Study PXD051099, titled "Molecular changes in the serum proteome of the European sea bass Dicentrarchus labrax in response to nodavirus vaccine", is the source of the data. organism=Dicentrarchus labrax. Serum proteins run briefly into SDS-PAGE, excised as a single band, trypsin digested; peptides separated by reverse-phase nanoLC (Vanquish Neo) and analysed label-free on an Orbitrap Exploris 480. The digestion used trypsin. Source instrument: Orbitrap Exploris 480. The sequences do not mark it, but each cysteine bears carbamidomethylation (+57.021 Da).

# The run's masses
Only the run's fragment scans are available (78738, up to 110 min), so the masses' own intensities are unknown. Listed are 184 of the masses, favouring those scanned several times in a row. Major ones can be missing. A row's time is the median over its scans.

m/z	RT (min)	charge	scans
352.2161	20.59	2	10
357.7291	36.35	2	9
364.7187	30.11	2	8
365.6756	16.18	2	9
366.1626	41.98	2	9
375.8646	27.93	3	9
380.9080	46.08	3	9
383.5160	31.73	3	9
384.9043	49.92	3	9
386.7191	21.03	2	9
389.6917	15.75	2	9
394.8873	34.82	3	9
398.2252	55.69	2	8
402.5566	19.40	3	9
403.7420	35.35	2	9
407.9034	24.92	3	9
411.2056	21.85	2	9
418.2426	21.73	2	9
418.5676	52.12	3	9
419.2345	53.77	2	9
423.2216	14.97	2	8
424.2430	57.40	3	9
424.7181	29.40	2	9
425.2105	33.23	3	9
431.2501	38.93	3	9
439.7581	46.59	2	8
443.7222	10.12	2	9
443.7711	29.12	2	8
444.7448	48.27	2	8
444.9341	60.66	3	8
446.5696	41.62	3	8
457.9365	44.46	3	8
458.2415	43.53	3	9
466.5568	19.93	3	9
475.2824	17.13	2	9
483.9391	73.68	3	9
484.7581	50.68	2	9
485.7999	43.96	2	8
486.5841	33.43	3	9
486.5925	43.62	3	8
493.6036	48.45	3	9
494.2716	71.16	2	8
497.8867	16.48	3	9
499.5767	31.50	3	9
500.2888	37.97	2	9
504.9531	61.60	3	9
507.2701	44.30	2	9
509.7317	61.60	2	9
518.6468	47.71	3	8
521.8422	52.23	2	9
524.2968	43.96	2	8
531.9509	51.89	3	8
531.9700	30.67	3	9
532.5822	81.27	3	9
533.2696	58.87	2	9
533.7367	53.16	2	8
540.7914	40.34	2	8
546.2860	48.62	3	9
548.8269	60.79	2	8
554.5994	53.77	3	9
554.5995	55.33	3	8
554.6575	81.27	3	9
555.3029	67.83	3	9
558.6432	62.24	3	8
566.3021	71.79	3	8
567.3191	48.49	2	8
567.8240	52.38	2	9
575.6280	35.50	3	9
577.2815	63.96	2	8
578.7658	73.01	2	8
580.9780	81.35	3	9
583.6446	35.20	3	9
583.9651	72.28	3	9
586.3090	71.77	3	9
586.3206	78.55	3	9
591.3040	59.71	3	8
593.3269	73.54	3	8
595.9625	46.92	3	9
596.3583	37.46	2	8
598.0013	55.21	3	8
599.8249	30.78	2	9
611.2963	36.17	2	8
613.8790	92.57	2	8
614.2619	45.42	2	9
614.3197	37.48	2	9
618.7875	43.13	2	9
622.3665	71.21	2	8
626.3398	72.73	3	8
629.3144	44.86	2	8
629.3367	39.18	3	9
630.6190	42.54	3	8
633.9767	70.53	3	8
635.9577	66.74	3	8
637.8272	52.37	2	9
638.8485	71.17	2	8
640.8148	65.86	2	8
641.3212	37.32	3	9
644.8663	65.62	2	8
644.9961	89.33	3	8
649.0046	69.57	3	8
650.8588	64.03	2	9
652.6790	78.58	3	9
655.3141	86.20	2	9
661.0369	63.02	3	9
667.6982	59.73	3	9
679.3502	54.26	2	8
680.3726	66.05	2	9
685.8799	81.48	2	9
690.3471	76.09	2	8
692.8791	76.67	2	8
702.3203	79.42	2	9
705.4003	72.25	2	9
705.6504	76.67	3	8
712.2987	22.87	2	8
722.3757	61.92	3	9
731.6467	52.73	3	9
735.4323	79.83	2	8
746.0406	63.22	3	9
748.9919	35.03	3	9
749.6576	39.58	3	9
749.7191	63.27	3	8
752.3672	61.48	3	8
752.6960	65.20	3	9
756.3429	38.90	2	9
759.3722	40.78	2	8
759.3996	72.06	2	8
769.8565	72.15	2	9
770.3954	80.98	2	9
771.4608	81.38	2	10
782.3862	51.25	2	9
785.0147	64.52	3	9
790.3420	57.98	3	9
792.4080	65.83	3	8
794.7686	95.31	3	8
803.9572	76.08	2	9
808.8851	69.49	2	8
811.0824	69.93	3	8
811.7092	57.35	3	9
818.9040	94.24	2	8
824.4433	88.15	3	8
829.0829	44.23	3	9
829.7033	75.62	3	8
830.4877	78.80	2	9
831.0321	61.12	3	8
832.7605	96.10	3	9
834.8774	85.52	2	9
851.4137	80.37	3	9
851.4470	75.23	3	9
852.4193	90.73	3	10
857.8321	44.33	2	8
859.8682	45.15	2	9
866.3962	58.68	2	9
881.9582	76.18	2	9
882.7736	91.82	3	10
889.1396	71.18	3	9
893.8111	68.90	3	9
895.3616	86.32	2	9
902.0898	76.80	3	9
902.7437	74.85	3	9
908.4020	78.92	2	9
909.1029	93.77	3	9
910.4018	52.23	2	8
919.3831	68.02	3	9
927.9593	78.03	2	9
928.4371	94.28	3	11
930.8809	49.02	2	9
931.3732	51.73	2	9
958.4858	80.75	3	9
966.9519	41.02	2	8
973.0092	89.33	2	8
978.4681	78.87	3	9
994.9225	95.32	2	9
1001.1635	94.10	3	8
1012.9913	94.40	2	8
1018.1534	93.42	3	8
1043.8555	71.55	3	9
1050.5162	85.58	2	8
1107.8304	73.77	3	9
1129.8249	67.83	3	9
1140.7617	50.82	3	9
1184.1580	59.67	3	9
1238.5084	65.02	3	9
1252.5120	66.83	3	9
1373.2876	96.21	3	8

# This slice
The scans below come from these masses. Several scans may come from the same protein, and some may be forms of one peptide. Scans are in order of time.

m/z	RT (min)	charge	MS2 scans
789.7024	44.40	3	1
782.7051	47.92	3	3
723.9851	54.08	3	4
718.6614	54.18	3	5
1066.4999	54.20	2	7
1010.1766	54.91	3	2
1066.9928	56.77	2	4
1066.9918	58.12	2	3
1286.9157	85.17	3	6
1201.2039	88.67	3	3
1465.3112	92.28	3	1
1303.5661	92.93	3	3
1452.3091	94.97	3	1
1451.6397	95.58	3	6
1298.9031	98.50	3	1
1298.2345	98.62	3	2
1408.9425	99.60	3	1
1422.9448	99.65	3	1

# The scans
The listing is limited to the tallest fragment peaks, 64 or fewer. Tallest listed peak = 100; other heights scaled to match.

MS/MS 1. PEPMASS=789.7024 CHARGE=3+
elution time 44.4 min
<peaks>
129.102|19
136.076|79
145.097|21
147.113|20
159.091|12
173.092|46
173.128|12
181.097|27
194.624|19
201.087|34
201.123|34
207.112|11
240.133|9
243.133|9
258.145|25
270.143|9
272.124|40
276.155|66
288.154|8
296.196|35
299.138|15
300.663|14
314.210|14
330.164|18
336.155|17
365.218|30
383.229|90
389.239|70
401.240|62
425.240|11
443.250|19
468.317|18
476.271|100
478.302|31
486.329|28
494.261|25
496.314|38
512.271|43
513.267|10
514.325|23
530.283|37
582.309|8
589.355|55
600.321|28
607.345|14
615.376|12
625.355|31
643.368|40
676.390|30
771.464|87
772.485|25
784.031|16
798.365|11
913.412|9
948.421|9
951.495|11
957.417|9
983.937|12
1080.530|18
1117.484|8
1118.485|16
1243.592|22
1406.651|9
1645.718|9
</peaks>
Best candidate: AEALASQASCDNEIVSVPDRGR with a sodium ion in place of a proton (+21.982 Da); the site is not settled [0.40]
Identified fragments:
<peaks>
129.102|19 [?]
136.076|79 [?]
145.097|21 [?]
147.113|20 [?]
159.091|12 [?]
173.092|46 [a2]
173.128|12 [?]
181.097|27 [?]
194.624|19 [y3^2+]
201.087|34 [b2]
201.123|34 [?]
207.112|11 [?]
240.133|9 [?]
243.133|9 [y4-H2O^2+]
258.145|25 [?]
270.143|9 [?]
272.124|40 [b3]
276.155|66 [?]
288.154|8 [?]
296.196|35 [?]
299.138|15 [?]
300.663|14 [y5^2+]
314.210|14 [?]
330.164|18 [?]
336.155|17 [?]
365.218|30 [?]
383.229|90 [?]
389.239|70 [?]
401.240|62 [?]
425.240|11 [?]
443.250|19 [y8^2+]
468.317|18 [?]
476.271|100 [?]
478.302|31 [?]
486.329|28 [?]
494.261|25 [?]
496.314|38 [?]
512.271|43 [?]
513.267|10 [?]
514.325|23 [?]
530.283|37 [?]
582.309|8 [y5-H2O]
589.355|55 [?]
600.321|28 [y5]
607.345|14 [?]
615.376|12 [?]
625.355|31 [?]
643.368|40 [?]
676.390|30 [?]
771.464|87 [?]
772.485|25 [?]
784.031|16 [parent-NH3^3+]
798.365|11 [?]
913.412|9 [?]
948.421|9 [?]
951.495|11 [?]
957.417|9 [?]
983.937|12 [?]
1080.530|18 [?]
1117.484|8 [?]
1118.485|16 [?]
1243.592|22 [?]
1406.651|9 [?]
1645.718|9 [?]
</peaks>

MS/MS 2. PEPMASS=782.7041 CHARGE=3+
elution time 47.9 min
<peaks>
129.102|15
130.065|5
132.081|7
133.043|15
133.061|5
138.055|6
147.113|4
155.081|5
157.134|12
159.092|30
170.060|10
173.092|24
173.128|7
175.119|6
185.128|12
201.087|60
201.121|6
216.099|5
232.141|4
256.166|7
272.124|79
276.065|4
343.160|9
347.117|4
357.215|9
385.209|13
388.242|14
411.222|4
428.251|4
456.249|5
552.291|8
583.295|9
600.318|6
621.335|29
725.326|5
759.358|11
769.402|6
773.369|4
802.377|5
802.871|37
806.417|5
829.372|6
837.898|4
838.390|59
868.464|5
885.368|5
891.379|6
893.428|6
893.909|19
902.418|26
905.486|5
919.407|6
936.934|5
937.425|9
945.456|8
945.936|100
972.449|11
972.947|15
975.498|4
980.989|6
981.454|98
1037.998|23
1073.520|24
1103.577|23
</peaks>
Best candidate: AEALASQASCDN(+0.98)EIVSVPDRGR [0.60] / AEALASQ(+0.98)ASCDNEIVSVPDRGR [0.10]
Localization is not certain.
Identified fragments (first sequence):
<peaks>
129.102|15 [?]
130.065|5 [?]
132.081|7 [?]
133.043|15 [imm. C(cam)]
133.061|5 [?]
138.055|6 [?]
147.113|4 [?]
155.081|5 [?]
157.134|12 [internal AL-CO]
159.092|30 [?]
170.060|10 [?]
173.092|24 [a2]
173.128|7 [?]
175.119|6 [y1]
185.128|12 [internal AL]
201.087|60 [b2]
201.121|6 [?]
216.099|5 [internal SQ]
232.141|4 [y2]
256.166|7 [internal ALA]
272.124|79 [b3]
276.065|4 [internal CD]
343.160|9 [?]
347.117|4 [?]
357.215|9 [a4]
385.209|13 [b4]
388.242|14 [y3]
411.222|4 [?]
428.251|4 [a5]
456.249|5 [b5]
552.291|8 [?]
583.295|9 [y5-NH3]
600.318|6 [y5]
621.335|29 [?]
725.326|5 [?]
759.358|11 [y13^2+]
769.402|6 [y7-NH3]
773.369|4 [?]
802.377|5 [?]
802.871|37 [y14^2+]
806.417|5 [?]
829.372|6 [?]
837.898|4 [?]
838.390|59 [y15^2+]
868.464|5 [y8-NH3]
885.368|5 [?]
891.379|6 [?]
893.428|6 [?]
893.909|19 [y16-NH3^2+]
902.418|26 [y16^2+]
905.486|5 [?]
919.407|6 [?]
936.934|5 [y17-H2O^2+]
937.425|9 [y17-NH3^2+]
945.456|8 [?]
945.936|100 [y17^2+]
972.449|11 [y18-H2O^2+]
972.947|15 [y18-NH3^2+]
975.498|4 [?]
980.989|6 [?]
981.454|98 [y18^2+]
1037.998|23 [y19^2+]
1073.520|24 [y20^2+]
1103.577|23 [?]
</peaks>

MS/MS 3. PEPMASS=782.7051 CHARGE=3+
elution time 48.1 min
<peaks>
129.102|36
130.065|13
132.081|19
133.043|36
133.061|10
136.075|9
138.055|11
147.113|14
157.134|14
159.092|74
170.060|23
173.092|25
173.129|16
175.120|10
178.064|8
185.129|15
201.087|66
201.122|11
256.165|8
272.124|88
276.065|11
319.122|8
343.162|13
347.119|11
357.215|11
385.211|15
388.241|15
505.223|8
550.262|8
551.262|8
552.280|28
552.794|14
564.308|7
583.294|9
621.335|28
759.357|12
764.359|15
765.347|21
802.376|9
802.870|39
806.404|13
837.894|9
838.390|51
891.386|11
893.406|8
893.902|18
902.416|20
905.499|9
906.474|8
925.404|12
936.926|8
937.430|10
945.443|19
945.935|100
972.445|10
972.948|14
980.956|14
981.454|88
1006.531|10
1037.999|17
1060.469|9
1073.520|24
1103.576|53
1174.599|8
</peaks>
Best candidate: AEALASQASCDN(+0.98)EIVSVPDRGR [0.75]
Identified fragments:
<peaks>
129.102|36 [?]
130.065|13 [?]
132.081|19 [?]
133.043|36 [imm. C(cam)]
133.061|10 [?]
136.075|9 [?]
138.055|11 [?]
147.113|14 [?]
157.134|14 [internal AL-CO]
159.092|74 [?]
170.060|23 [?]
173.092|25 [a2]
173.129|16 [?]
175.120|10 [y1]
178.064|8 [?]
185.129|15 [internal AL]
201.087|66 [b2]
201.122|11 [?]
256.165|8 [internal ALA]
272.124|88 [b3]
276.065|11 [internal CD]
319.122|8 [?]
343.162|13 [?]
347.119|11 [?]
357.215|11 [a4]
385.211|15 [b4]
388.241|15 [y3]
505.223|8 [?]
550.262|8 [?]
551.262|8 [?]
552.280|28 [?]
552.794|14 [?]
564.308|7 [y10^2+]
583.294|9 [y5-NH3]
621.335|28 [?]
759.357|12 [y13^2+]
764.359|15 [?]
765.347|21 [?]
802.376|9 [?]
802.870|39 [y14^2+]
806.404|13 [?]
837.894|9 [?]
838.390|51 [y15^2+]
891.386|11 [?]
893.406|8 [y16-H2O^2+]
893.902|18 [y16-NH3^2+]
902.416|20 [y16^2+]
905.499|9 [?]
906.474|8 [?]
925.404|12 [?]
936.926|8 [y17-H2O^2+]
937.430|10 [y17-NH3^2+]
945.443|19 [?]
945.935|100 [y17^2+]
972.445|10 [y18-H2O^2+]
972.948|14 [y18-NH3^2+]
980.956|14 [?]
981.454|88 [y18^2+]
1006.531|10 [?]
1037.999|17 [y19^2+]
1060.469|9 [?]
1073.520|24 [y20^2+]
1103.576|53 [?]
1174.599|8 [?]
</peaks>

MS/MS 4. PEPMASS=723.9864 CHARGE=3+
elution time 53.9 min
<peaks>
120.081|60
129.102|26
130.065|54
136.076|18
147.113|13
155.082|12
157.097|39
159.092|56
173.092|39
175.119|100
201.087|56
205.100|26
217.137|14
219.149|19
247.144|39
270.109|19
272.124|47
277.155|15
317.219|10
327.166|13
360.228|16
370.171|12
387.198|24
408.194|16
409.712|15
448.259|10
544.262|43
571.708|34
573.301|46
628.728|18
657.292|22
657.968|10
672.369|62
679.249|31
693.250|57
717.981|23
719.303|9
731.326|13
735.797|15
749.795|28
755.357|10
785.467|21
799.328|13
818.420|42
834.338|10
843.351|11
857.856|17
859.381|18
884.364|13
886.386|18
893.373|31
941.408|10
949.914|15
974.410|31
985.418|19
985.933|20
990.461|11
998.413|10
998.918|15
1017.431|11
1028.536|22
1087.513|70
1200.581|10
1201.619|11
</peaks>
Best candidate: AEALASQASCDNEIVSVPDR plus a potassium ion in place of a proton (+37.956 Da), site not determined [0.90]
Identified fragments:
<peaks>
120.081|60 [?]
129.102|26 [?]
130.065|54 [?]
136.076|18 [?]
147.113|13 [?]
155.082|12 [?]
157.097|39 [?]
159.092|56 [?]
173.092|39 [a2]
175.119|100 [y1]
201.087|56 [b2]
205.100|26 [?]
217.137|14 [?]
219.149|19 [?]
247.144|39 [?]
270.109|19 [?]
272.124|47 [b3]
277.155|15 [?]
317.219|10 [?]
327.166|13 [?]
360.228|16 [?]
370.171|12 [y3-NH3]
387.198|24 [y3]
408.194|16 [?]
409.712|15 [?]
448.259|10 [?]
544.262|43 [?]
571.708|34 [?]
573.301|46 [y5]
628.728|18 [?]
657.292|22 [y18^3+]
657.968|10 [?]
672.369|62 [y6]
679.249|31 [?]
693.250|57 [?]
717.981|23 [parent-H2O^3+]
719.303|9 [?]
731.326|13 [?]
735.797|15 [?]
749.795|28 [?]
755.357|10 [?]
785.467|21 [?]
799.328|13 [?]
818.420|42 [?]
834.338|10 [?]
843.351|11 [?]
857.856|17 [y15^2+]
859.381|18 [?]
884.364|13 [y16-H2O^2+]
886.386|18 [?]
893.373|31 [y16^2+]
941.408|10 [y17-NH3^2+]
949.914|15 [y17^2+]
974.410|31 [?]
985.418|19 [?]
985.933|20 [?]
990.461|11 [?]
998.413|10 [?]
998.918|15 [?]
1017.431|11 [?]
1028.536|22 [y9]
1087.513|70 [?]
1200.581|10 [?]
1201.619|11 [?]
</peaks>

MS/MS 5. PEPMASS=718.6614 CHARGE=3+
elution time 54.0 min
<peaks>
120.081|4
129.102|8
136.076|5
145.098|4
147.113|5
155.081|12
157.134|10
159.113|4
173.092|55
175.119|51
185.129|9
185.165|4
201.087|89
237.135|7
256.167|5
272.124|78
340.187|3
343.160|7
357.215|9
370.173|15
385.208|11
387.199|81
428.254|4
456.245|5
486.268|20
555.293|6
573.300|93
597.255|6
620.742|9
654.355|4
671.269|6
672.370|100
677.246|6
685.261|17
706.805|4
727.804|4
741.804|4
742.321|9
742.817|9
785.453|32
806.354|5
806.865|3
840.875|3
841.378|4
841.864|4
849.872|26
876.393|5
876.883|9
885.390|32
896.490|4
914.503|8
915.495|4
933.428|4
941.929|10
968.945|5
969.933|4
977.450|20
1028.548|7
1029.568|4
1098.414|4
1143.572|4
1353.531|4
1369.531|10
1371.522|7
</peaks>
Compared with scan 4, this peptide measures about 15.98 Da lighter. Recurring here: that scan's b2, b3, y1, y3, y5 and y6. Moved by the same mass, divided by the ion's charge: that scan's y15^2+ to 849.872, y16^2+ to 885.390, y17^2+ to 941.929.
Best candidate: AEALASQASCDNEIVSVPDR, carrying a sodium ion in place of a proton (+21.982 Da) at an undetermined site [0.90]
Identified fragments:
<peaks>
120.081|4 [?]
129.102|8 [?]
136.076|5 [?]
145.098|4 [?]
147.113|5 [?]
155.081|12 [?]
157.134|10 [internal AL-CO]
159.113|4 [?]
173.092|55 [a2]
175.119|51 [y1]
185.129|9 [internal AL]
185.165|4 [?]
201.087|89 [b2]
237.135|7 [?]
256.167|5 [internal ALA]
272.124|78 [b3]
340.187|3 [?]
343.160|7 [?]
357.215|9 [a4]
370.173|15 [y3-NH3]
385.208|11 [b4]
387.199|81 [y3]
428.254|4 [a5]
456.245|5 [b5]
486.268|20 [y4]
555.293|6 [y5-H2O]
573.300|93 [y5]
597.255|6 [?]
620.742|9 [?]
654.355|4 [y6-H2O]
671.269|6 [?]
672.370|100 [y6]
677.246|6 [?]
685.261|17 [?]
706.805|4 [y12^2+]
727.804|4 [?]
741.804|4 [?]
742.321|9 [y13^2+]
742.817|9 [y13^2+ 13C]
785.453|32 [y7]
806.354|5 [y14^2+]
806.865|3 [?]
840.875|3 [y15-H2O^2+]
841.378|4 [y15-H2O^2+ 13C]
841.864|4 [?]
849.872|26 [y15^2+]
876.393|5 [y16-H2O^2+]
876.883|9 [y16-NH3^2+]
885.390|32 [y16^2+]
896.490|4 [y8-H2O]
914.503|8 [y8]
915.495|4 [?]
933.428|4 [y17-NH3^2+]
941.929|10 [y17^2+]
968.945|5 [y18-NH3^2+]
969.933|4 [?]
977.450|20 [y18^2+]
1028.548|7 [?]
1029.568|4 [?]
1098.414|4 [?]
1143.572|4 [?]
1353.531|4 [?]
1369.531|10 [b13]
1371.522|7 [?]
</peaks>

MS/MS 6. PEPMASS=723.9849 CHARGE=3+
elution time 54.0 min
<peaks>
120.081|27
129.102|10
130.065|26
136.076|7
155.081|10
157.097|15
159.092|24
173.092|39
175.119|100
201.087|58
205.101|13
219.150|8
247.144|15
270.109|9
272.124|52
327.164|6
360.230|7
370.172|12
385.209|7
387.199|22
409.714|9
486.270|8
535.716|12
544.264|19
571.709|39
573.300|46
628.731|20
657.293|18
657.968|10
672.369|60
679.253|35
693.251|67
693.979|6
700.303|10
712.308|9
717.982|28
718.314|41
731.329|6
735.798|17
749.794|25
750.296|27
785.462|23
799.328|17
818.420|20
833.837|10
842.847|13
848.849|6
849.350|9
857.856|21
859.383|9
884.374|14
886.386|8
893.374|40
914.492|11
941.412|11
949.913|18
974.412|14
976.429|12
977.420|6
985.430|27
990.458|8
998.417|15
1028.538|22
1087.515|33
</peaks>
Same precursor as scan 4 and at about the same time. A modification may sit on another residue here, which would move the fragments between the two sites. Shared peaks include scan 4's y3, y5, y6, y9, y15^2+, y16^2+, y17^2+ and y18^3+.
Best candidate: AEALASQASCDNEIVSVPDR and a calcium ion in place of two protons (+37.947 Da), position not fixed by the fragments [0.90]
Identified fragments:
<peaks>
120.081|27 [?]
129.102|10 [?]
130.065|26 [?]
136.076|7 [?]
155.081|10 [?]
157.097|15 [?]
159.092|24 [?]
173.092|39 [a2]
175.119|100 [y1]
201.087|58 [b2]
205.101|13 [?]
219.150|8 [?]
247.144|15 [?]
270.109|9 [?]
272.124|52 [b3]
327.164|6 [?]
360.230|7 [?]
370.172|12 [y3-NH3]
385.209|7 [b4]
387.199|22 [y3]
409.714|9 [?]
486.270|8 [y4]
535.716|12 [?]
544.264|19 [?]
571.709|39 [?]
573.300|46 [y5]
628.731|20 [?]
657.293|18 [y18^3+]
657.968|10 [?]
672.369|60 [y6]
679.253|35 [?]
693.251|67 [?]
693.979|6 [?]
700.303|10 [y19^3+]
712.308|9 [?]
717.982|28 [parent-H2O^3+]
718.314|41 [parent-NH3^3+]
731.329|6 [?]
735.798|17 [?]
749.794|25 [?]
750.296|27 [?]
785.462|23 [?]
799.328|17 [?]
818.420|20 [?]
833.837|10 [?]
842.847|13 [?]
848.849|6 [y15-H2O^2+]
849.350|9 [y15-NH3^2+]
857.856|21 [y15^2+]
859.383|9 [?]
884.374|14 [y16-H2O^2+]
886.386|8 [?]
893.374|40 [y16^2+]
914.492|11 [y8]
941.412|11 [?]
949.913|18 [y17^2+]
974.412|14 [?]
976.429|12 [y18-H2O^2+]
977.420|6 [?]
985.430|27 [y18^2+]
990.458|8 [?]
998.417|15 [?]
1028.538|22 [y9]
1087.515|33 [?]
</peaks>

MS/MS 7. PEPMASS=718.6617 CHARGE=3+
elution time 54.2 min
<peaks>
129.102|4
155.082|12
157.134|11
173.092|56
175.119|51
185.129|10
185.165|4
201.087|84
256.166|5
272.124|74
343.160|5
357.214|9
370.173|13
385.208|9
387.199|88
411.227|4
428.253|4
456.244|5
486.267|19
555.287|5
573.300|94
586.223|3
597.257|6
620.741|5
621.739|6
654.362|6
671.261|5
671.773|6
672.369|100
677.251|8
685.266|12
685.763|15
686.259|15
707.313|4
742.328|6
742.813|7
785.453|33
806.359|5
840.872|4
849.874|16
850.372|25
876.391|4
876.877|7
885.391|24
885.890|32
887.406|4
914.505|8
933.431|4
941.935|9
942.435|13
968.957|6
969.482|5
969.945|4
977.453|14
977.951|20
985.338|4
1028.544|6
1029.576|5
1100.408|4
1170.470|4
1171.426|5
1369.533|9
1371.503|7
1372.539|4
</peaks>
The same precursor as scan 5 and at about the same time. The peaks in common include scan 5's y6, y7, y13^2+, y14^2+, y15^2+, y16^2+, y17^2+ and y18^2+.
Best candidate: AEALASQASCDNEIVSVPDR + a sodium ion in place of a proton (+21.982 Da) (site open) [0.90]
Identified fragments:
<peaks>
129.102|4 [?]
155.082|12 [?]
157.134|11 [internal AL-CO]
173.092|56 [a2]
175.119|51 [y1]
185.129|10 [internal AL]
185.165|4 [?]
201.087|84 [b2]
256.166|5 [internal ALA]
272.124|74 [b3]
343.160|5 [?]
357.214|9 [a4]
370.173|13 [y3-NH3]
385.208|9 [b4]
387.199|88 [y3]
411.227|4 [?]
428.253|4 [a5]
456.244|5 [b5]
486.267|19 [y4]
555.287|5 [y5-H2O]
573.300|94 [y5]
586.223|3 [?]
597.257|6 [?]
620.741|5 [?]
621.739|6 [?]
654.362|6 [y6-H2O]
671.261|5 [?]
671.773|6 [?]
672.369|100 [y6]
677.251|8 [?]
685.266|12 [?]
685.763|15 [?]
686.259|15 [?]
707.313|4 [?]
742.328|6 [y13^2+]
742.813|7 [?]
785.453|33 [y7]
806.359|5 [y14^2+]
840.872|4 [y15-H2O^2+]
849.874|16 [y15^2+]
850.372|25 [y15^2+ 13C]
876.391|4 [y16-H2O^2+]
876.877|7 [y16-NH3^2+]
885.391|24 [y16^2+]
885.890|32 [y16^2+ 13C]
887.406|4 [?]
914.505|8 [?]
933.431|4 [?]
941.935|9 [y17^2+]
942.435|13 [y17^2+ 13C]
968.957|6 [?]
969.482|5 [?]
969.945|4 [?]
977.453|14 [y18^2+]
977.951|20 [y18^2+ 13C]
985.338|4 [?]
1028.544|6 [y9]
1029.576|5 [?]
1100.408|4 [?]
1170.470|4 [?]
1171.426|5 [?]
1369.533|9 [b13]
1371.503|7 [?]
1372.539|4 [?]
</peaks>

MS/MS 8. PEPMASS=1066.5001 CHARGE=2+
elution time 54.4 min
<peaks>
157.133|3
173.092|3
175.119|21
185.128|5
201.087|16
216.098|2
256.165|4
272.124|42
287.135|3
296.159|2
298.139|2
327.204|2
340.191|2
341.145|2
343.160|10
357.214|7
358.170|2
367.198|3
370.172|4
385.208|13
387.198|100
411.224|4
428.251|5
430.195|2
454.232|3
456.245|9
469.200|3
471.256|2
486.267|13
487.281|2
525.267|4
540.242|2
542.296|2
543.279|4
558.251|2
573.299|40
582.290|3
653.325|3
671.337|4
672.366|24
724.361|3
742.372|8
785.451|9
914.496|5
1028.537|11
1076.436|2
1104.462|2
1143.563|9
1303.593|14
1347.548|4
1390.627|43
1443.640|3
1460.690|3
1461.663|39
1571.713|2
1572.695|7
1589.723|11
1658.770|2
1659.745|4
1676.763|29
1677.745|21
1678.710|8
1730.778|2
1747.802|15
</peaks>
Relative to scan 5, the neutral mass is about 21.98 Da lighter. Shared peaks include scan 5's b5, y1, y3, y4, y5, y6, y7 and y8. Moved by the same mass: that scan's b13 to 1347.548.
Best candidate: AEALASQASCDNEIVSVPDR [0.99]
Identified fragments:
<peaks>
157.133|3 [internal AL-CO]
173.092|3 [a2]
175.119|21 [y1]
185.128|5 [internal AL]
201.087|16 [b2]
216.098|2 [internal SQ]
256.165|4 [internal ALA]
272.124|42 [b3]
287.135|3 [internal ASQ]
296.159|2 [?]
298.139|2 [?]
327.204|2 [?]
340.191|2 [?]
341.145|2 [?]
343.160|10 [?]
357.214|7 [a4]
358.170|2 [internal ASQA]
367.198|3 [b4-H2O]
370.172|4 [y3-NH3]
385.208|13 [b4]
387.198|100 [y3]
411.224|4 [?]
428.251|5 [a5]
430.195|2 [?]
454.232|3 [?]
456.245|9 [b5]
469.200|3 [?]
471.256|2 [?]
486.267|13 [y4]
487.281|2 [?]
525.267|4 [b6-H2O]
540.242|2 [?]
542.296|2 [?]
543.279|4 [b6]
558.251|2 [?]
573.299|40 [y5]
582.290|3 [?]
653.325|3 [b7-H2O]
671.337|4 [b7]
672.366|24 [y6]
724.361|3 [b8-H2O]
742.372|8 [b8]
785.451|9 [y7]
914.496|5 [y8]
1028.537|11 [y9]
1076.436|2 [?]
1104.462|2 [b11]
1143.563|9 [y10]
1303.593|14 [y11]
1347.548|4 [b13]
1390.627|43 [y12]
1443.640|3 [y13-H2O]
1460.690|3 [?]
1461.663|39 [y13]
1571.713|2 [y14-H2O]
1572.695|7 [y14-NH3]
1589.723|11 [y14]
1658.770|2 [?]
1659.745|4 [?]
1676.763|29 [y15]
1677.745|21 [?]
1678.710|8 [?]
1730.778|2 [y16-NH3]
1747.802|15 [y16]
</peaks>

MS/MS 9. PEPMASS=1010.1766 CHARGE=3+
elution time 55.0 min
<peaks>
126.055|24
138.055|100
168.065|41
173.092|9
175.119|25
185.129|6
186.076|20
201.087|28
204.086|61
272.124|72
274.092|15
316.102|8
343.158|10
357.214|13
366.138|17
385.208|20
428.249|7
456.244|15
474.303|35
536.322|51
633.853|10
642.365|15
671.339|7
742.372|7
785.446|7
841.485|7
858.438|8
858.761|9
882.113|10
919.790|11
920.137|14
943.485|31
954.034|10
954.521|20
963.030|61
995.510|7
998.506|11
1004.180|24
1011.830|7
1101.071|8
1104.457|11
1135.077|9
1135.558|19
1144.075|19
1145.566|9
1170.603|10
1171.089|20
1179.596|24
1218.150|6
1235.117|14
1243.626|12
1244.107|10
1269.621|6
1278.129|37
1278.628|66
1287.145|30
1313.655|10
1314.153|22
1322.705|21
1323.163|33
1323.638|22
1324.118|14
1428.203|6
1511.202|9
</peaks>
Against scan 8, this peptide measures about 896.52 Da heavier. Recurring here: that scan's b2, b3, b4, b5, b7, b8, b11 and y1.
Best candidate: AEALASQASCDNEIVSVPDRGRIDVVTR [0.90]
Identified fragments:
<peaks>
126.055|24 [?]
138.055|100 [?]
168.065|41 [?]
173.092|9 [a2]
175.119|25 [y1]
185.129|6 [internal AL]
186.076|20 [?]
201.087|28 [b2]
204.086|61 [?]
272.124|72 [b3]
274.092|15 [?]
316.102|8 [?]
343.158|10 [?]
357.214|13 [a4]
366.138|17 [?]
385.208|20 [b4]
428.249|7 [a5]
456.244|15 [b5]
474.303|35 [y4]
536.322|51 [y9^2+]
633.853|10 [y11-NH3^2+]
642.365|15 [y11^2+]
671.339|7 [b7]
742.372|7 [b8]
785.446|7 [?]
841.485|7 [y15^2+]
858.438|8 [?]
858.761|9 [?]
882.113|10 [?]
919.790|11 [?]
920.137|14 [?]
943.485|31 [y26^3+]
954.034|10 [y17-H2O^2+]
954.521|20 [y17-NH3^2+]
963.030|61 [y17^2+]
995.510|7 [?]
998.506|11 [?]
1004.180|24 [parent-H2O^3+]
1011.830|7 [?]
1101.071|8 [?]
1104.457|11 [b11]
1135.077|9 [y20-H2O^2+]
1135.558|19 [y20-NH3^2+]
1144.075|19 [y20^2+]
1145.566|9 [?]
1170.603|10 [?]
1171.089|20 [y21-NH3^2+]
1179.596|24 [y21^2+]
1218.150|6 [?]
1235.117|14 [y22-NH3^2+]
1243.626|12 [y22^2+]
1244.107|10 [?]
1269.621|6 [?]
1278.129|37 [?]
1278.628|66 [y23-NH3^2+]
1287.145|30 [y23^2+]
1313.655|10 [y24-H2O^2+]
1314.153|22 [y24-NH3^2+]
1322.705|21 [?]
1323.163|33 [?]
1323.638|22 [?]
1324.118|14 [?]
1428.203|6 [?]
1511.202|9 [?]
</peaks>

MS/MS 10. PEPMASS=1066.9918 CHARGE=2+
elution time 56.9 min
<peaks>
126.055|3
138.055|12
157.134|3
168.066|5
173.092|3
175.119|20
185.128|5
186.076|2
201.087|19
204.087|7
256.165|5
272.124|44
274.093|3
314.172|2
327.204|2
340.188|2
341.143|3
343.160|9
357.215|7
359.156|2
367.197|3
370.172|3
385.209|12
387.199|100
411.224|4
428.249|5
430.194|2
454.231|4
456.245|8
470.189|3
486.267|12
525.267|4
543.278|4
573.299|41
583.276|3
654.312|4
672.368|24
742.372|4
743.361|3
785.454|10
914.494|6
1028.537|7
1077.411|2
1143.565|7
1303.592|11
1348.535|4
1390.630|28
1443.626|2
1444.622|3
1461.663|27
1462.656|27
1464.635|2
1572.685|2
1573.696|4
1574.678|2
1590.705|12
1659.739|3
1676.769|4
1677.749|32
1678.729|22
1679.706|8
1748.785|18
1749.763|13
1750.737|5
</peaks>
Relative to scan 8, the neutral mass is about 0.98 Da heavier. Recurring here: that scan's y6, y7, y8, y9, y10, y11, y12 and y13. Moved by the same mass: scan 8's b8 to 743.361, b13 to 1348.535, y14 to 1590.705, y15 to 1677.749, y16 to 1748.785.
Best candidate: AEALASQ(+0.98)ASCDNEIVSVPDR [0.99]
Identified fragments:
<peaks>
126.055|3 [?]
138.055|12 [?]
157.134|3 [internal AL-CO]
168.066|5 [?]
173.092|3 [a2]
175.119|20 [y1]
185.128|5 [internal AL]
186.076|2 [?]
201.087|19 [b2]
204.087|7 [?]
256.165|5 [internal ALA]
272.124|44 [b3]
274.093|3 [?]
314.172|2 [internal EAL]
327.204|2 [?]
340.188|2 [?]
341.143|3 [?]
343.160|9 [?]
357.215|7 [a4]
359.156|2 [internal ASQ(+0.98)A]
367.197|3 [b4-H2O]
370.172|3 [y3-NH3]
385.209|12 [b4]
387.199|100 [y3]
411.224|4 [?]
428.249|5 [a5]
430.194|2 [?]
454.231|4 [?]
456.245|8 [b5]
470.189|3 [?]
486.267|12 [y4]
525.267|4 [b6-H2O]
543.278|4 [b6]
573.299|41 [y5]
583.276|3 [?]
654.312|4 [b7-H2O]
672.368|24 [y6]
742.372|4 [?]
743.361|3 [b8]
785.454|10 [y7]
914.494|6 [y8]
1028.537|7 [y9]
1077.411|2 [?]
1143.565|7 [y10]
1303.592|11 [y11]
1348.535|4 [b13]
1390.630|28 [y12]
1443.626|2 [?]
1444.622|3 [?]
1461.663|27 [y13]
1462.656|27 [y13 13C]
1464.635|2 [?]
1572.685|2 [y14-H2O]
1573.696|4 [y14-H2O 13C]
1574.678|2 [?]
1590.705|12 [y14]
1659.739|3 [y15-H2O]
1676.769|4 [?]
1677.749|32 [y15]
1678.729|22 [?]
1679.706|8 [?]
1748.785|18 [y16]
1749.763|13 [?]
1750.737|5 [?]
</peaks>

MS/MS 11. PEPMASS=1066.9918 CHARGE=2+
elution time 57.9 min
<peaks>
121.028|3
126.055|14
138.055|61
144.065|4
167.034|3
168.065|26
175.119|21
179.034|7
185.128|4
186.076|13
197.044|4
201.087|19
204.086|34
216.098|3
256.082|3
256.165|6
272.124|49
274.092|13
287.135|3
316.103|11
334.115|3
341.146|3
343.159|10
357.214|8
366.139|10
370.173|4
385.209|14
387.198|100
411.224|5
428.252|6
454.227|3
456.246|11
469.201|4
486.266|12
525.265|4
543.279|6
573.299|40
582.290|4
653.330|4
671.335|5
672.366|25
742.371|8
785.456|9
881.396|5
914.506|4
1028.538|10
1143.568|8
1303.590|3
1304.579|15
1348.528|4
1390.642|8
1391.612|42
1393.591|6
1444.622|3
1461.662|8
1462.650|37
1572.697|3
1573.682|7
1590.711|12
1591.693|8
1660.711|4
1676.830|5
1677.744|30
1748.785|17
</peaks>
Best candidate: no reliable match

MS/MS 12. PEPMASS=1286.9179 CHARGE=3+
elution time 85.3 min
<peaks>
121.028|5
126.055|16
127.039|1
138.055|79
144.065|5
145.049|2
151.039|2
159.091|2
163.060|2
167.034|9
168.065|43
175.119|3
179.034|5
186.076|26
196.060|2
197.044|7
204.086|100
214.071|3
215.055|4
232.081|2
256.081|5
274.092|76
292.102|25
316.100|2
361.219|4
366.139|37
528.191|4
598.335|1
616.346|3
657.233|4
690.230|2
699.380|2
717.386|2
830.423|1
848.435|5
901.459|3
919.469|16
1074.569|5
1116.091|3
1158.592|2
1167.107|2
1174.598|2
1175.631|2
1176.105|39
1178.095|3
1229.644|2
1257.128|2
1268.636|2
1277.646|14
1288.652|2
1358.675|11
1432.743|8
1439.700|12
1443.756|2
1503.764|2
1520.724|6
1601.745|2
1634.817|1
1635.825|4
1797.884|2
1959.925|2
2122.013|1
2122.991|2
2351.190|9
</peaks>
Best candidate: KTLSWTMAPSALGVMN(+1710.60)VSVR [0.90]
Identified fragments:
<peaks>
121.028|5 [?]
126.055|16 [?]
127.039|1 [?]
138.055|79 [HexNAc fragment]
144.065|5 [HexNAc fragment]
145.049|2 [?]
151.039|2 [?]
159.091|2 [imm. W]
163.060|2 [?]
167.034|9 [?]
168.065|43 [HexNAc-2H2O]
175.119|3 [y1]
179.034|5 [?]
186.076|26 [HexNAc-H2O]
196.060|2 [?]
197.044|7 [?]
204.086|100 [HexNAc]
214.071|3 [?]
215.055|4 [?]
232.081|2 [?]
256.081|5 [?]
274.092|76 [NeuAc-H2O]
292.102|25 [NeuAc]
316.100|2 [?]
361.219|4 [y3]
366.139|37 [HexHexNAc]
528.191|4 [Hex2HexNAc]
598.335|1 [b5-H2O]
616.346|3 [b5]
657.233|4 [HexHexNAcNeuAc]
690.230|2 [?]
699.380|2 [b6-H2O]
717.386|2 [b6]
830.423|1 [b7-H2O]
848.435|5 [b7]
901.459|3 [b8-H2O]
919.469|16 [b8]
1074.569|5 [Y0^2+]
1116.091|3 [?]
1158.592|2 [?]
1167.107|2 [?]
1174.598|2 [b11]
1175.631|2 [?]
1176.105|39 [Y1^2+]
1178.095|3 [?]
1229.644|2 [y12]
1257.128|2 [?]
1268.636|2 [?]
1277.646|14 [Y2^2+]
1288.652|2 [?]
1358.675|11 [Y3^2+]
1432.743|8 [?]
1439.700|12 [Y4^2+]
1443.756|2 [b14]
1503.764|2 [?]
1520.724|6 [Y5^2+]
1601.745|2 [?]
1634.817|1 [?]
1635.825|4 [?]
1797.884|2 [?]
1959.925|2 [?]
2122.013|1 [?]
2122.991|2 [?]
2351.190|9 [Y1]
</peaks>

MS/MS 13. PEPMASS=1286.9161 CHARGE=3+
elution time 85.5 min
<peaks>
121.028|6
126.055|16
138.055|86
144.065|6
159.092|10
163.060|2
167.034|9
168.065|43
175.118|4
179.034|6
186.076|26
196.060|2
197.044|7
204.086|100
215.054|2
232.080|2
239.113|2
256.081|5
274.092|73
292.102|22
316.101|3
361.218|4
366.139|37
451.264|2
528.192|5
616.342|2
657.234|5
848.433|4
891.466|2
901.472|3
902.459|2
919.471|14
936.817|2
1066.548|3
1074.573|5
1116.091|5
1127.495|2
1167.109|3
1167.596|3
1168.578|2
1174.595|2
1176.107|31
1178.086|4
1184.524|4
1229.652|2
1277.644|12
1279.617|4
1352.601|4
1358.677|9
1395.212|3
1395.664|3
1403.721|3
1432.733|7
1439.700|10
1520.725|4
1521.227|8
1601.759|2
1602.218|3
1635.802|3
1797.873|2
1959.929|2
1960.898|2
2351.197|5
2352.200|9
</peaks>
Best candidate: unknown

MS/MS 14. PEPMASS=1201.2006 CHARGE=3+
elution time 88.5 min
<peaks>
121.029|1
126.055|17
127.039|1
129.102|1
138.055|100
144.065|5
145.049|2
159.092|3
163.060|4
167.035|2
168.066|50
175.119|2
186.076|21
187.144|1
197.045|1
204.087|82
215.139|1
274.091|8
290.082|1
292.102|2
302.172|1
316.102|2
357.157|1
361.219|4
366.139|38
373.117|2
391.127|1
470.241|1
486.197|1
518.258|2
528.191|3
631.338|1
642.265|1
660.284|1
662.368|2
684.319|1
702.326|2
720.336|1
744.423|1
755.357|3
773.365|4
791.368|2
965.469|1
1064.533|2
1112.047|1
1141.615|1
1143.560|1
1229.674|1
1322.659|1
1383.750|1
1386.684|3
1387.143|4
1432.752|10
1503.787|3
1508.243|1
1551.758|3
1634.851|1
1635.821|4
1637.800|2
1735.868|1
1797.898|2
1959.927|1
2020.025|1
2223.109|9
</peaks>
Best candidate: TLSWTMAPSALGVMNVSVR plus an N-glycan near 1582 Da; its composition is open [0.90]
Identified fragments:
<peaks>
121.029|1 [?]
126.055|17 [?]
127.039|1 [?]
129.102|1 [?]
138.055|100 [HexNAc fragment]
144.065|5 [HexNAc fragment]
145.049|2 [?]
159.092|3 [imm. W]
163.060|4 [?]
167.035|2 [?]
168.066|50 [HexNAc-2H2O]
175.119|2 [y1]
186.076|21 [HexNAc-H2O]
187.144|1 [a2]
197.045|1 [?]
204.087|82 [HexNAc]
215.139|1 [b2]
274.091|8 [?]
290.082|1 [?]
292.102|2 [?]
302.172|1 [b3]
316.102|2 [?]
357.157|1 [?]
361.219|4 [y3]
366.139|38 [HexHexNAc]
373.117|2 [?]
391.127|1 [?]
470.241|1 [b4-H2O]
486.197|1 [?]
518.258|2 [?]
528.191|3 [Hex2HexNAc]
631.338|1 [?]
642.265|1 [?]
660.284|1 [?]
662.368|2 [?]
684.319|1 [?]
702.326|2 [b6-H2O]
720.336|1 [b6]
744.423|1 [?]
755.357|3 [?]
773.365|4 [b7-H2O]
791.368|2 [b7]
965.469|1 [?]
1064.533|2 [?]
1112.047|1 [Y1^2+]
1141.615|1 [?]
1143.560|1 [?]
1229.674|1 [y12]
1322.659|1 [?]
1383.750|1 [?]
1386.684|3 [?]
1387.143|4 [?]
1432.752|10 [?]
1503.787|3 [?]
1508.243|1 [?]
1551.758|3 [?]
1634.851|1 [?]
1635.821|4 [?]
1637.800|2 [?]
1735.868|1 [?]
1797.898|2 [?]
1959.927|1 [?]
2020.025|1 [Y0]
2223.109|9 [Y1]
</peaks>

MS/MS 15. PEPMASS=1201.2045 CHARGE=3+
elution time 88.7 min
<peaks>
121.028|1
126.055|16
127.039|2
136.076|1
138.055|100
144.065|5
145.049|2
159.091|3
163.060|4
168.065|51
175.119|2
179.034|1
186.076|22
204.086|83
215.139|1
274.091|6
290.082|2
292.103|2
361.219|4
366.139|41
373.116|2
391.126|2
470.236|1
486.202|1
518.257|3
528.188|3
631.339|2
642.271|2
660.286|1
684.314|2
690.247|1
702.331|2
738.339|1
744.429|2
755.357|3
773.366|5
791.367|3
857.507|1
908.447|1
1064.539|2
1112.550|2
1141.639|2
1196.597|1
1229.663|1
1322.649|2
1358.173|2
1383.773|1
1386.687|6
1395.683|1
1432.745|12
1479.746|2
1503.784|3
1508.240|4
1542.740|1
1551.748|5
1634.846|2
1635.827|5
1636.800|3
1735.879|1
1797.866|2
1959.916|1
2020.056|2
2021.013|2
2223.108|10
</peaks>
Best candidate: not identified

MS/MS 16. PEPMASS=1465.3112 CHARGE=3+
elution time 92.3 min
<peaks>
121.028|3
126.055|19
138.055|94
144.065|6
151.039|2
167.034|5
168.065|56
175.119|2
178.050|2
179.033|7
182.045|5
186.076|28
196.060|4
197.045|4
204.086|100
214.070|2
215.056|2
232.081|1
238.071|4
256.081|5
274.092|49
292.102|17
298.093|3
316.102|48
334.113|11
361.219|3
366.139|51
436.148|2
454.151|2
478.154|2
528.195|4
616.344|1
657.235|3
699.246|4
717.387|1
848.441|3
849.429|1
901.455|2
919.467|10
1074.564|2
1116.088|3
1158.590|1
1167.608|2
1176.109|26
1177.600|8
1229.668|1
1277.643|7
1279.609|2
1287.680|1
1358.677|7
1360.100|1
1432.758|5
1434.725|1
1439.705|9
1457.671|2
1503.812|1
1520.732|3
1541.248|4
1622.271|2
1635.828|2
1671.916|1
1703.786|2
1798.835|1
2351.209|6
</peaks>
Best candidate: KTLSWTMAPSALGVMN(+2245.80)VSVR [0.90]
Identified fragments:
<peaks>
121.028|3 [?]
126.055|19 [?]
138.055|94 [HexNAc fragment]
144.065|6 [HexNAc fragment]
151.039|2 [?]
167.034|5 [?]
168.065|56 [HexNAc-2H2O]
175.119|2 [y1]
178.050|2 [?]
179.033|7 [?]
182.045|5 [?]
186.076|28 [HexNAc-H2O]
196.060|4 [?]
197.045|4 [?]
204.086|100 [HexNAc]
214.070|2 [?]
215.056|2 [?]
232.081|1 [?]
238.071|4 [?]
256.081|5 [?]
274.092|49 [NeuAc-H2O]
292.102|17 [NeuAc]
298.093|3 [?]
316.102|48 [?]
334.113|11 [?]
361.219|3 [y3]
366.139|51 [HexHexNAc]
436.148|2 [?]
454.151|2 [?]
478.154|2 [?]
528.195|4 [Hex2HexNAc]
616.344|1 [b5]
657.235|3 [HexHexNAcNeuAc]
699.246|4 [?]
717.387|1 [b6]
848.441|3 [b7]
849.429|1 [?]
901.455|2 [b8-H2O]
919.467|10 [b8]
1074.564|2 [Y0^2+]
1116.088|3 [?]
1158.590|1 [?]
1167.608|2 [?]
1176.109|26 [Y1^2+]
1177.600|8 [?]
1229.668|1 [y12]
1277.643|7 [Y2^2+]
1279.609|2 [?]
1287.680|1 [b12]
1358.677|7 [Y3^2+]
1360.100|1 [?]
1432.758|5 [?]
1434.725|1 [?]
1439.705|9 [Y4^2+]
1457.671|2 [?]
1503.812|1 [?]
1520.732|3 [Y5^2+]
1541.248|4 [?]
1622.271|2 [?]
1635.828|2 [?]
1671.916|1 [?]
1703.786|2 [?]
1798.835|1 [?]
2351.209|6 [Y1]
</peaks>

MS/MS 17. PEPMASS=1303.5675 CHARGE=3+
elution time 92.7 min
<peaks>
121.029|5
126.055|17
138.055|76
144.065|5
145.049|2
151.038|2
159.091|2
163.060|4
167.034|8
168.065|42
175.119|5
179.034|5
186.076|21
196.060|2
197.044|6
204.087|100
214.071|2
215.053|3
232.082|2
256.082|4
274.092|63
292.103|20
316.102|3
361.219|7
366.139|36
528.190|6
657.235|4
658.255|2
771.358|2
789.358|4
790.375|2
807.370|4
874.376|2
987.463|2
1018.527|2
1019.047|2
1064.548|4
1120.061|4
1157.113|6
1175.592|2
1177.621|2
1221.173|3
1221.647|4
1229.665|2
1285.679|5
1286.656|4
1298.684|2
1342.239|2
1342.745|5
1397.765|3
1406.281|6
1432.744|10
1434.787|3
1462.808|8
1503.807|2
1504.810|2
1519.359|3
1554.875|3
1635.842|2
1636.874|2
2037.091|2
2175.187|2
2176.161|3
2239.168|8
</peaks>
Best candidate: TLSWTM(+15.99)APSALGVMN(+1872.65)VSVR [0.90]
Identified fragments:
<peaks>
121.029|5 [?]
126.055|17 [?]
138.055|76 [HexNAc fragment]
144.065|5 [HexNAc fragment]
145.049|2 [?]
151.038|2 [?]
159.091|2 [imm. W]
163.060|4 [?]
167.034|8 [?]
168.065|42 [HexNAc-2H2O]
175.119|5 [y1]
179.034|5 [?]
186.076|21 [HexNAc-H2O]
196.060|2 [?]
197.044|6 [?]
204.087|100 [HexNAc]
214.071|2 [?]
215.053|3 [?]
232.082|2 [?]
256.082|4 [?]
274.092|63 [NeuAc-H2O]
292.103|20 [NeuAc]
316.102|3 [?]
361.219|7 [y3]
366.139|36 [HexHexNAc]
528.190|6 [Hex2HexNAc]
657.235|4 [HexHexNAcNeuAc]
658.255|2 [?]
771.358|2 [?]
789.358|4 [b7-H2O]
790.375|2 [?]
807.370|4 [b7]
874.376|2 [?]
987.463|2 [?]
1018.527|2 [Y0^2+]
1019.047|2 [?]
1064.548|4 [?]
1120.061|4 [Y1^2+]
1157.113|6 [?]
1175.592|2 [?]
1177.621|2 [?]
1221.173|3 [?]
1221.647|4 [?]
1229.665|2 [y12]
1285.679|5 [?]
1286.656|4 [?]
1298.684|2 [?]
1342.239|2 [?]
1342.745|5 [?]
1397.765|3 [?]
1406.281|6 [?]
1432.744|10 [?]
1434.787|3 [?]
1462.808|8 [?]
1503.807|2 [?]
1504.810|2 [?]
1519.359|3 [?]
1554.875|3 [?]
1635.842|2 [?]
1636.874|2 [?]
2037.091|2 [?]
2175.187|2 [?]
2176.161|3 [?]
2239.168|8 [?]
</peaks>

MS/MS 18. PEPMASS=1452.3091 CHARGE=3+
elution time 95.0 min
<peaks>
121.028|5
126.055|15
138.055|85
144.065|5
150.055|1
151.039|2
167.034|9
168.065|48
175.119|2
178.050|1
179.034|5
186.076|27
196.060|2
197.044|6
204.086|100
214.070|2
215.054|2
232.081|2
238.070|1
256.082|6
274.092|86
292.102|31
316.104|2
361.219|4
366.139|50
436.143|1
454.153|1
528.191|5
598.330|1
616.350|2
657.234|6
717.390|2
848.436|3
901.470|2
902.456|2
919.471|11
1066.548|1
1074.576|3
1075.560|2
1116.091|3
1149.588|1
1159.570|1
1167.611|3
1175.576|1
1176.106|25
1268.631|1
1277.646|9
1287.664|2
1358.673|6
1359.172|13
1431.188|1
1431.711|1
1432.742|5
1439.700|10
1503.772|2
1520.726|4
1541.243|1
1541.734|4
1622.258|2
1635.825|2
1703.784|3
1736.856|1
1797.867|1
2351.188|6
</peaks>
Best candidate: no peptide assigned

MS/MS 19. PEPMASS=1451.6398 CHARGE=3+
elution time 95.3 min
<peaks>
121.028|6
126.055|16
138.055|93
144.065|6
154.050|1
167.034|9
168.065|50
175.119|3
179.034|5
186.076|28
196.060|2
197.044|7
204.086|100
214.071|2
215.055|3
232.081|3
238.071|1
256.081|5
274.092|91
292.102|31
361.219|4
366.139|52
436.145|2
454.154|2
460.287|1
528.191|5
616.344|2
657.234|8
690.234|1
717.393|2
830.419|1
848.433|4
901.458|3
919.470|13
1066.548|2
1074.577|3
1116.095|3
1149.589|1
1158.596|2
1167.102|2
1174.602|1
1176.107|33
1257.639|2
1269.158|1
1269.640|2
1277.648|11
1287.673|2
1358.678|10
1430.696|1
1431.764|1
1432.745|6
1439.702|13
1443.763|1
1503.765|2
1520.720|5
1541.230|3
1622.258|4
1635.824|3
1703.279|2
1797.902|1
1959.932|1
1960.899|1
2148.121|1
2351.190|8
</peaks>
Best candidate: KTLSWTMAPSALGVMN(+2204.77)VSVR [0.90]
Identified fragments:
<peaks>
121.028|6 [?]
126.055|16 [?]
138.055|93 [HexNAc fragment]
144.065|6 [HexNAc fragment]
154.050|1 [?]
167.034|9 [?]
168.065|50 [HexNAc-2H2O]
175.119|3 [y1]
179.034|5 [?]
186.076|28 [HexNAc-H2O]
196.060|2 [?]
197.044|7 [?]
204.086|100 [HexNAc]
214.071|2 [?]
215.055|3 [?]
232.081|3 [?]
238.071|1 [?]
256.081|5 [?]
274.092|91 [NeuAc-H2O]
292.102|31 [NeuAc]
361.219|4 [y3]
366.139|52 [HexHexNAc]
436.145|2 [?]
454.154|2 [?]
460.287|1 [y4]
528.191|5 [Hex2HexNAc]
616.344|2 [b5]
657.234|8 [HexHexNAcNeuAc]
690.234|1 [?]
717.393|2 [b6]
830.419|1 [b7-H2O]
848.433|4 [b7]
901.458|3 [b8-H2O]
919.470|13 [b8]
1066.548|2 [?]
1074.577|3 [Y0^2+]
1116.095|3 [?]
1149.589|1 [?]
1158.596|2 [?]
1167.102|2 [?]
1174.602|1 [?]
1176.107|33 [Y1^2+]
1257.639|2 [?]
1269.158|1 [?]
1269.640|2 [?]
1277.648|11 [Y2^2+]
1287.673|2 [b12]
1358.678|10 [Y3^2+]
1430.696|1 [?]
1431.764|1 [?]
1432.745|6 [?]
1439.702|13 [Y4^2+]
1443.763|1 [b14]
1503.765|2 [?]
1520.720|5 [Y5^2+]
1541.230|3 [?]
1622.258|4 [?]
1635.824|3 [?]
1703.279|2 [?]
1797.902|1 [?]
1959.932|1 [?]
1960.899|1 [?]
2148.121|1 [Y0]
2351.190|8 [Y1]
</peaks>

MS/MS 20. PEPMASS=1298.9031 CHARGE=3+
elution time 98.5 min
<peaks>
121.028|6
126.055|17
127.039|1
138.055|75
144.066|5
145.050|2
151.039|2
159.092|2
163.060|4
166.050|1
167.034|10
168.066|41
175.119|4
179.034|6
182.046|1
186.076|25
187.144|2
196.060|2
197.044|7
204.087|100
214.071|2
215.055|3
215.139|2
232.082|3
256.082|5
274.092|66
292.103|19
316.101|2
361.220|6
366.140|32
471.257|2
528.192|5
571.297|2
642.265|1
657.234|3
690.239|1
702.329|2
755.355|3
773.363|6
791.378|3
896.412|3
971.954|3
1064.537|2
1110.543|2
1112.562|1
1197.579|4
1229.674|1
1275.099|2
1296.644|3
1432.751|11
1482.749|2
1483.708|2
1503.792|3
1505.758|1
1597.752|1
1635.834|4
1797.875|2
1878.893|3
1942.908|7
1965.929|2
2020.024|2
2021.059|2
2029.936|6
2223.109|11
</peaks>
Best candidate: TLSWTMAPSALGVMN(+1872.65)VSVR picked at isotope +2 [0.90]
Identified fragments:
<peaks>
121.028|6 [?]
126.055|17 [?]
127.039|1 [?]
138.055|75 [HexNAc fragment]
144.066|5 [HexNAc fragment]
145.050|2 [?]
151.039|2 [?]
159.092|2 [imm. W]
163.060|4 [?]
166.050|1 [?]
167.034|10 [?]
168.066|41 [HexNAc-2H2O]
175.119|4 [y1]
179.034|6 [?]
182.046|1 [?]
186.076|25 [HexNAc-H2O]
187.144|2 [a2]
196.060|2 [?]
197.044|7 [?]
204.087|100 [HexNAc]
214.071|2 [?]
215.055|3 [?]
215.139|2 [b2]
232.082|3 [?]
256.082|5 [?]
274.092|66 [NeuAc-H2O]
292.103|19 [NeuAc]
316.101|2 [?]
361.220|6 [y3]
366.140|32 [HexHexNAc]
471.257|2 [?]
528.192|5 [Hex2HexNAc]
571.297|2 [?]
642.265|1 [?]
657.234|3 [HexHexNAcNeuAc]
690.239|1 [?]
702.329|2 [b6-H2O]
755.355|3 [?]
773.363|6 [b7-H2O]
791.378|3 [b7]
896.412|3 [?]
971.954|3 [?]
1064.537|2 [?]
1110.543|2 [?]
1112.562|1 [?]
1197.579|4 [?]
1229.674|1 [y12]
1275.099|2 [?]
1296.644|3 [?]
1432.751|11 [?]
1482.749|2 [?]
1483.708|2 [?]
1503.792|3 [?]
1505.758|1 [?]
1597.752|1 [?]
1635.834|4 [?]
1797.875|2 [?]
1878.893|3 [?]
1942.908|7 [?]
1965.929|2 [?]
2020.024|2 [Y0]
2021.059|2 [?]
2029.936|6 [?]
2223.109|11 [Y1]
</peaks>

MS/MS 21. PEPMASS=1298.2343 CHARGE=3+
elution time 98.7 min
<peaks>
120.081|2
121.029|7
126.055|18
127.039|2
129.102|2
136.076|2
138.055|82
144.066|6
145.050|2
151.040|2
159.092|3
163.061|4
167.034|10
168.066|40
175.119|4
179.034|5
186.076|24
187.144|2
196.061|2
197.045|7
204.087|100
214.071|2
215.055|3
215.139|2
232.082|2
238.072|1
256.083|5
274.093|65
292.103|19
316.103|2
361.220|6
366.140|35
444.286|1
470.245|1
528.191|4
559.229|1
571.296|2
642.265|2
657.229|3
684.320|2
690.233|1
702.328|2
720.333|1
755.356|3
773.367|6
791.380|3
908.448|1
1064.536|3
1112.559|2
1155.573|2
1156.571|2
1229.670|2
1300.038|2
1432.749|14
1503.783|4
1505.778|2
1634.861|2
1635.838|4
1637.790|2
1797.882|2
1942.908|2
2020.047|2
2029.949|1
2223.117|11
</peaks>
Best candidate: TLSWTMAPSALGVMN(+1872.65)VSVR [0.90]
Identified fragments:
<peaks>
120.081|2 [?]
121.029|7 [?]
126.055|18 [?]
127.039|2 [?]
129.102|2 [?]
136.076|2 [?]
138.055|82 [HexNAc fragment]
144.066|6 [HexNAc fragment]
145.050|2 [?]
151.040|2 [?]
159.092|3 [imm. W]
163.061|4 [?]
167.034|10 [?]
168.066|40 [HexNAc-2H2O]
175.119|4 [y1]
179.034|5 [?]
186.076|24 [HexNAc-H2O]
187.144|2 [a2]
196.061|2 [?]
197.045|7 [?]
204.087|100 [HexNAc]
214.071|2 [?]
215.055|3 [?]
215.139|2 [b2]
232.082|2 [?]
238.072|1 [?]
256.083|5 [?]
274.093|65 [NeuAc-H2O]
292.103|19 [NeuAc]
316.103|2 [?]
361.220|6 [y3]
366.140|35 [HexHexNAc]
444.286|1 [?]
470.245|1 [b4-H2O]
528.191|4 [Hex2HexNAc]
559.229|1 [?]
571.296|2 [?]
642.265|2 [?]
657.229|3 [?]
684.320|2 [?]
690.233|1 [?]
702.328|2 [b6-H2O]
720.333|1 [?]
755.356|3 [?]
773.367|6 [b7-H2O]
791.380|3 [b7]
908.448|1 [?]
1064.536|3 [?]
1112.559|2 [?]
1155.573|2 [?]
1156.571|2 [?]
1229.670|2 [y12]
1300.038|2 [?]
1432.749|14 [?]
1503.783|4 [?]
1505.778|2 [?]
1634.861|2 [?]
1635.838|4 [?]
1637.790|2 [?]
1797.882|2 [?]
1942.908|2 [?]
2020.047|2 [Y0]
2029.949|1 [?]
2223.117|11 [Y1]
</peaks>

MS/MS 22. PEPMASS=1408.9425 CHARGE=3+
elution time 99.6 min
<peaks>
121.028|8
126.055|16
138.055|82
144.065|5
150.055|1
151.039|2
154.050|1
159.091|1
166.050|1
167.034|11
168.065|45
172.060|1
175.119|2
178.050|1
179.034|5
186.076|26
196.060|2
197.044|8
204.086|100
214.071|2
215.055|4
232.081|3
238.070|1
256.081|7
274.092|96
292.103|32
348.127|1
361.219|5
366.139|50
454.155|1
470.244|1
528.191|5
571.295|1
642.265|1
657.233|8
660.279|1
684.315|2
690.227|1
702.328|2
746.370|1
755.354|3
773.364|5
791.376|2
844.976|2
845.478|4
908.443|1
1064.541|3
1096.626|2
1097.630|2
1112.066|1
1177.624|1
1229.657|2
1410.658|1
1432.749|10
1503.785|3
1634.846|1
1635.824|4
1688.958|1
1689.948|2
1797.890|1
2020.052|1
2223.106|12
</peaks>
Best candidate: unknown

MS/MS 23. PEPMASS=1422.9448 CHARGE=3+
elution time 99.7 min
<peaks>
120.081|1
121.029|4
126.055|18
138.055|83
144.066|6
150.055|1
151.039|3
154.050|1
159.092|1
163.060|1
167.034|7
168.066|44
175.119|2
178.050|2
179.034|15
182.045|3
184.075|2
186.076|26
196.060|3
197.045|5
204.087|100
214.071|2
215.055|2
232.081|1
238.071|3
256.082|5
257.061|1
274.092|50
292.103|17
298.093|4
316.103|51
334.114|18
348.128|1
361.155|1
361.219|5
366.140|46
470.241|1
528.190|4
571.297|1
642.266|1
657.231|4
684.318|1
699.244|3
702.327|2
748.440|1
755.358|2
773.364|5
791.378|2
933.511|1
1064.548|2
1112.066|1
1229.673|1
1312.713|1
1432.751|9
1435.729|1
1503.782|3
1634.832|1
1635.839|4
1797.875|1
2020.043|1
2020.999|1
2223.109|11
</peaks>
Best candidate: no confident match

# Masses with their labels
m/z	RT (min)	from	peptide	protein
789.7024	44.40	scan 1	AEALASQASCDNEIVSVPDRGR plus a sodium ion in place of a proton (+21.982 Da), site not determined (only a guess)	Alpha-2-macroglobulin (A0A8P4G730), if the peptide is right
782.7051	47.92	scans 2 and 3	AEALASQASCDN(+0.98)EIVSVPDRGR (uncertain)	Alpha-2-macroglobulin (A0A8P4G730), if the peptide is right
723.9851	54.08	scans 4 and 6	AEALASQASCDNEIVSVPDR plus a calcium ion in place of two protons (+37.947 Da), site not determined	Alpha-2-macroglobulin (A0A8P4G730)
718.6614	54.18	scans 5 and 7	AEALASQASCDNEIVSVPDR with a sodium ion in place of a proton (+21.982 Da) (unlocalised)	Alpha-2-macroglobulin (A0A8P4G730)
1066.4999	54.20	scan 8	AEALASQASCDNEIVSVPDR	Alpha-2-macroglobulin (A0A8P4G730)
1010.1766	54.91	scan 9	AEALASQASCDNEIVSVPDRGRIDVVTR	Alpha-2-macroglobulin (A0A8P4G730)
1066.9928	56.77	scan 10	AEALASQ(+0.98)ASCDNEIVSVPDR	Alpha-2-macroglobulin (A0A8P4G730)
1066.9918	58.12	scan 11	unlabelled	-
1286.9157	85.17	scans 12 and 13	KTLSWTMAPSALGVMN(+1710.60)VSVR	Alpha-2-macroglobulin (A0A8P4G730)
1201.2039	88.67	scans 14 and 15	TLSWTMAPSALGVMNVSVR carrying about 1582 Da of N-glycan of unsettled composition	Alpha-2-macroglobulin (A0A8P4G730)
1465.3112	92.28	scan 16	KTLSWTMAPSALGVMN(+2245.80)VSVR	Alpha-2-macroglobulin (A0A8P4G730)
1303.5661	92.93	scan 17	TLSWTM(+15.99)APSALGVMN(+1872.65)VSVR	Alpha-2-macroglobulin (A0A8P4G730)
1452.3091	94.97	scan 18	unlabelled	-
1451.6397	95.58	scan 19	KTLSWTMAPSALGVMN(+2204.77)VSVR	Alpha-2-macroglobulin (A0A8P4G730)
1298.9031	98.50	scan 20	TLSWTMAPSALGVMN(+1872.65)VSVR picked at isotope +2	Alpha-2-macroglobulin (A0A8P4G730)
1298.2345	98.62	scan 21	TLSWTMAPSALGVMN(+1872.65)VSVR	Alpha-2-macroglobulin (A0A8P4G730)
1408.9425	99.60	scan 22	unlabelled	-
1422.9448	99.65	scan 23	unlabelled	-

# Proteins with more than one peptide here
- Scans 4, 5, 6, 7, 8, 9, 10, 12, 14, 16, 17, 19, 20 and 21: 4 peptides of Alpha-2-macroglobulin (LOC127362165, A0A8P4G730). These scans cover residues 868-915 of its 1460 residues. Scans 1, 2 and 3 may belong here too.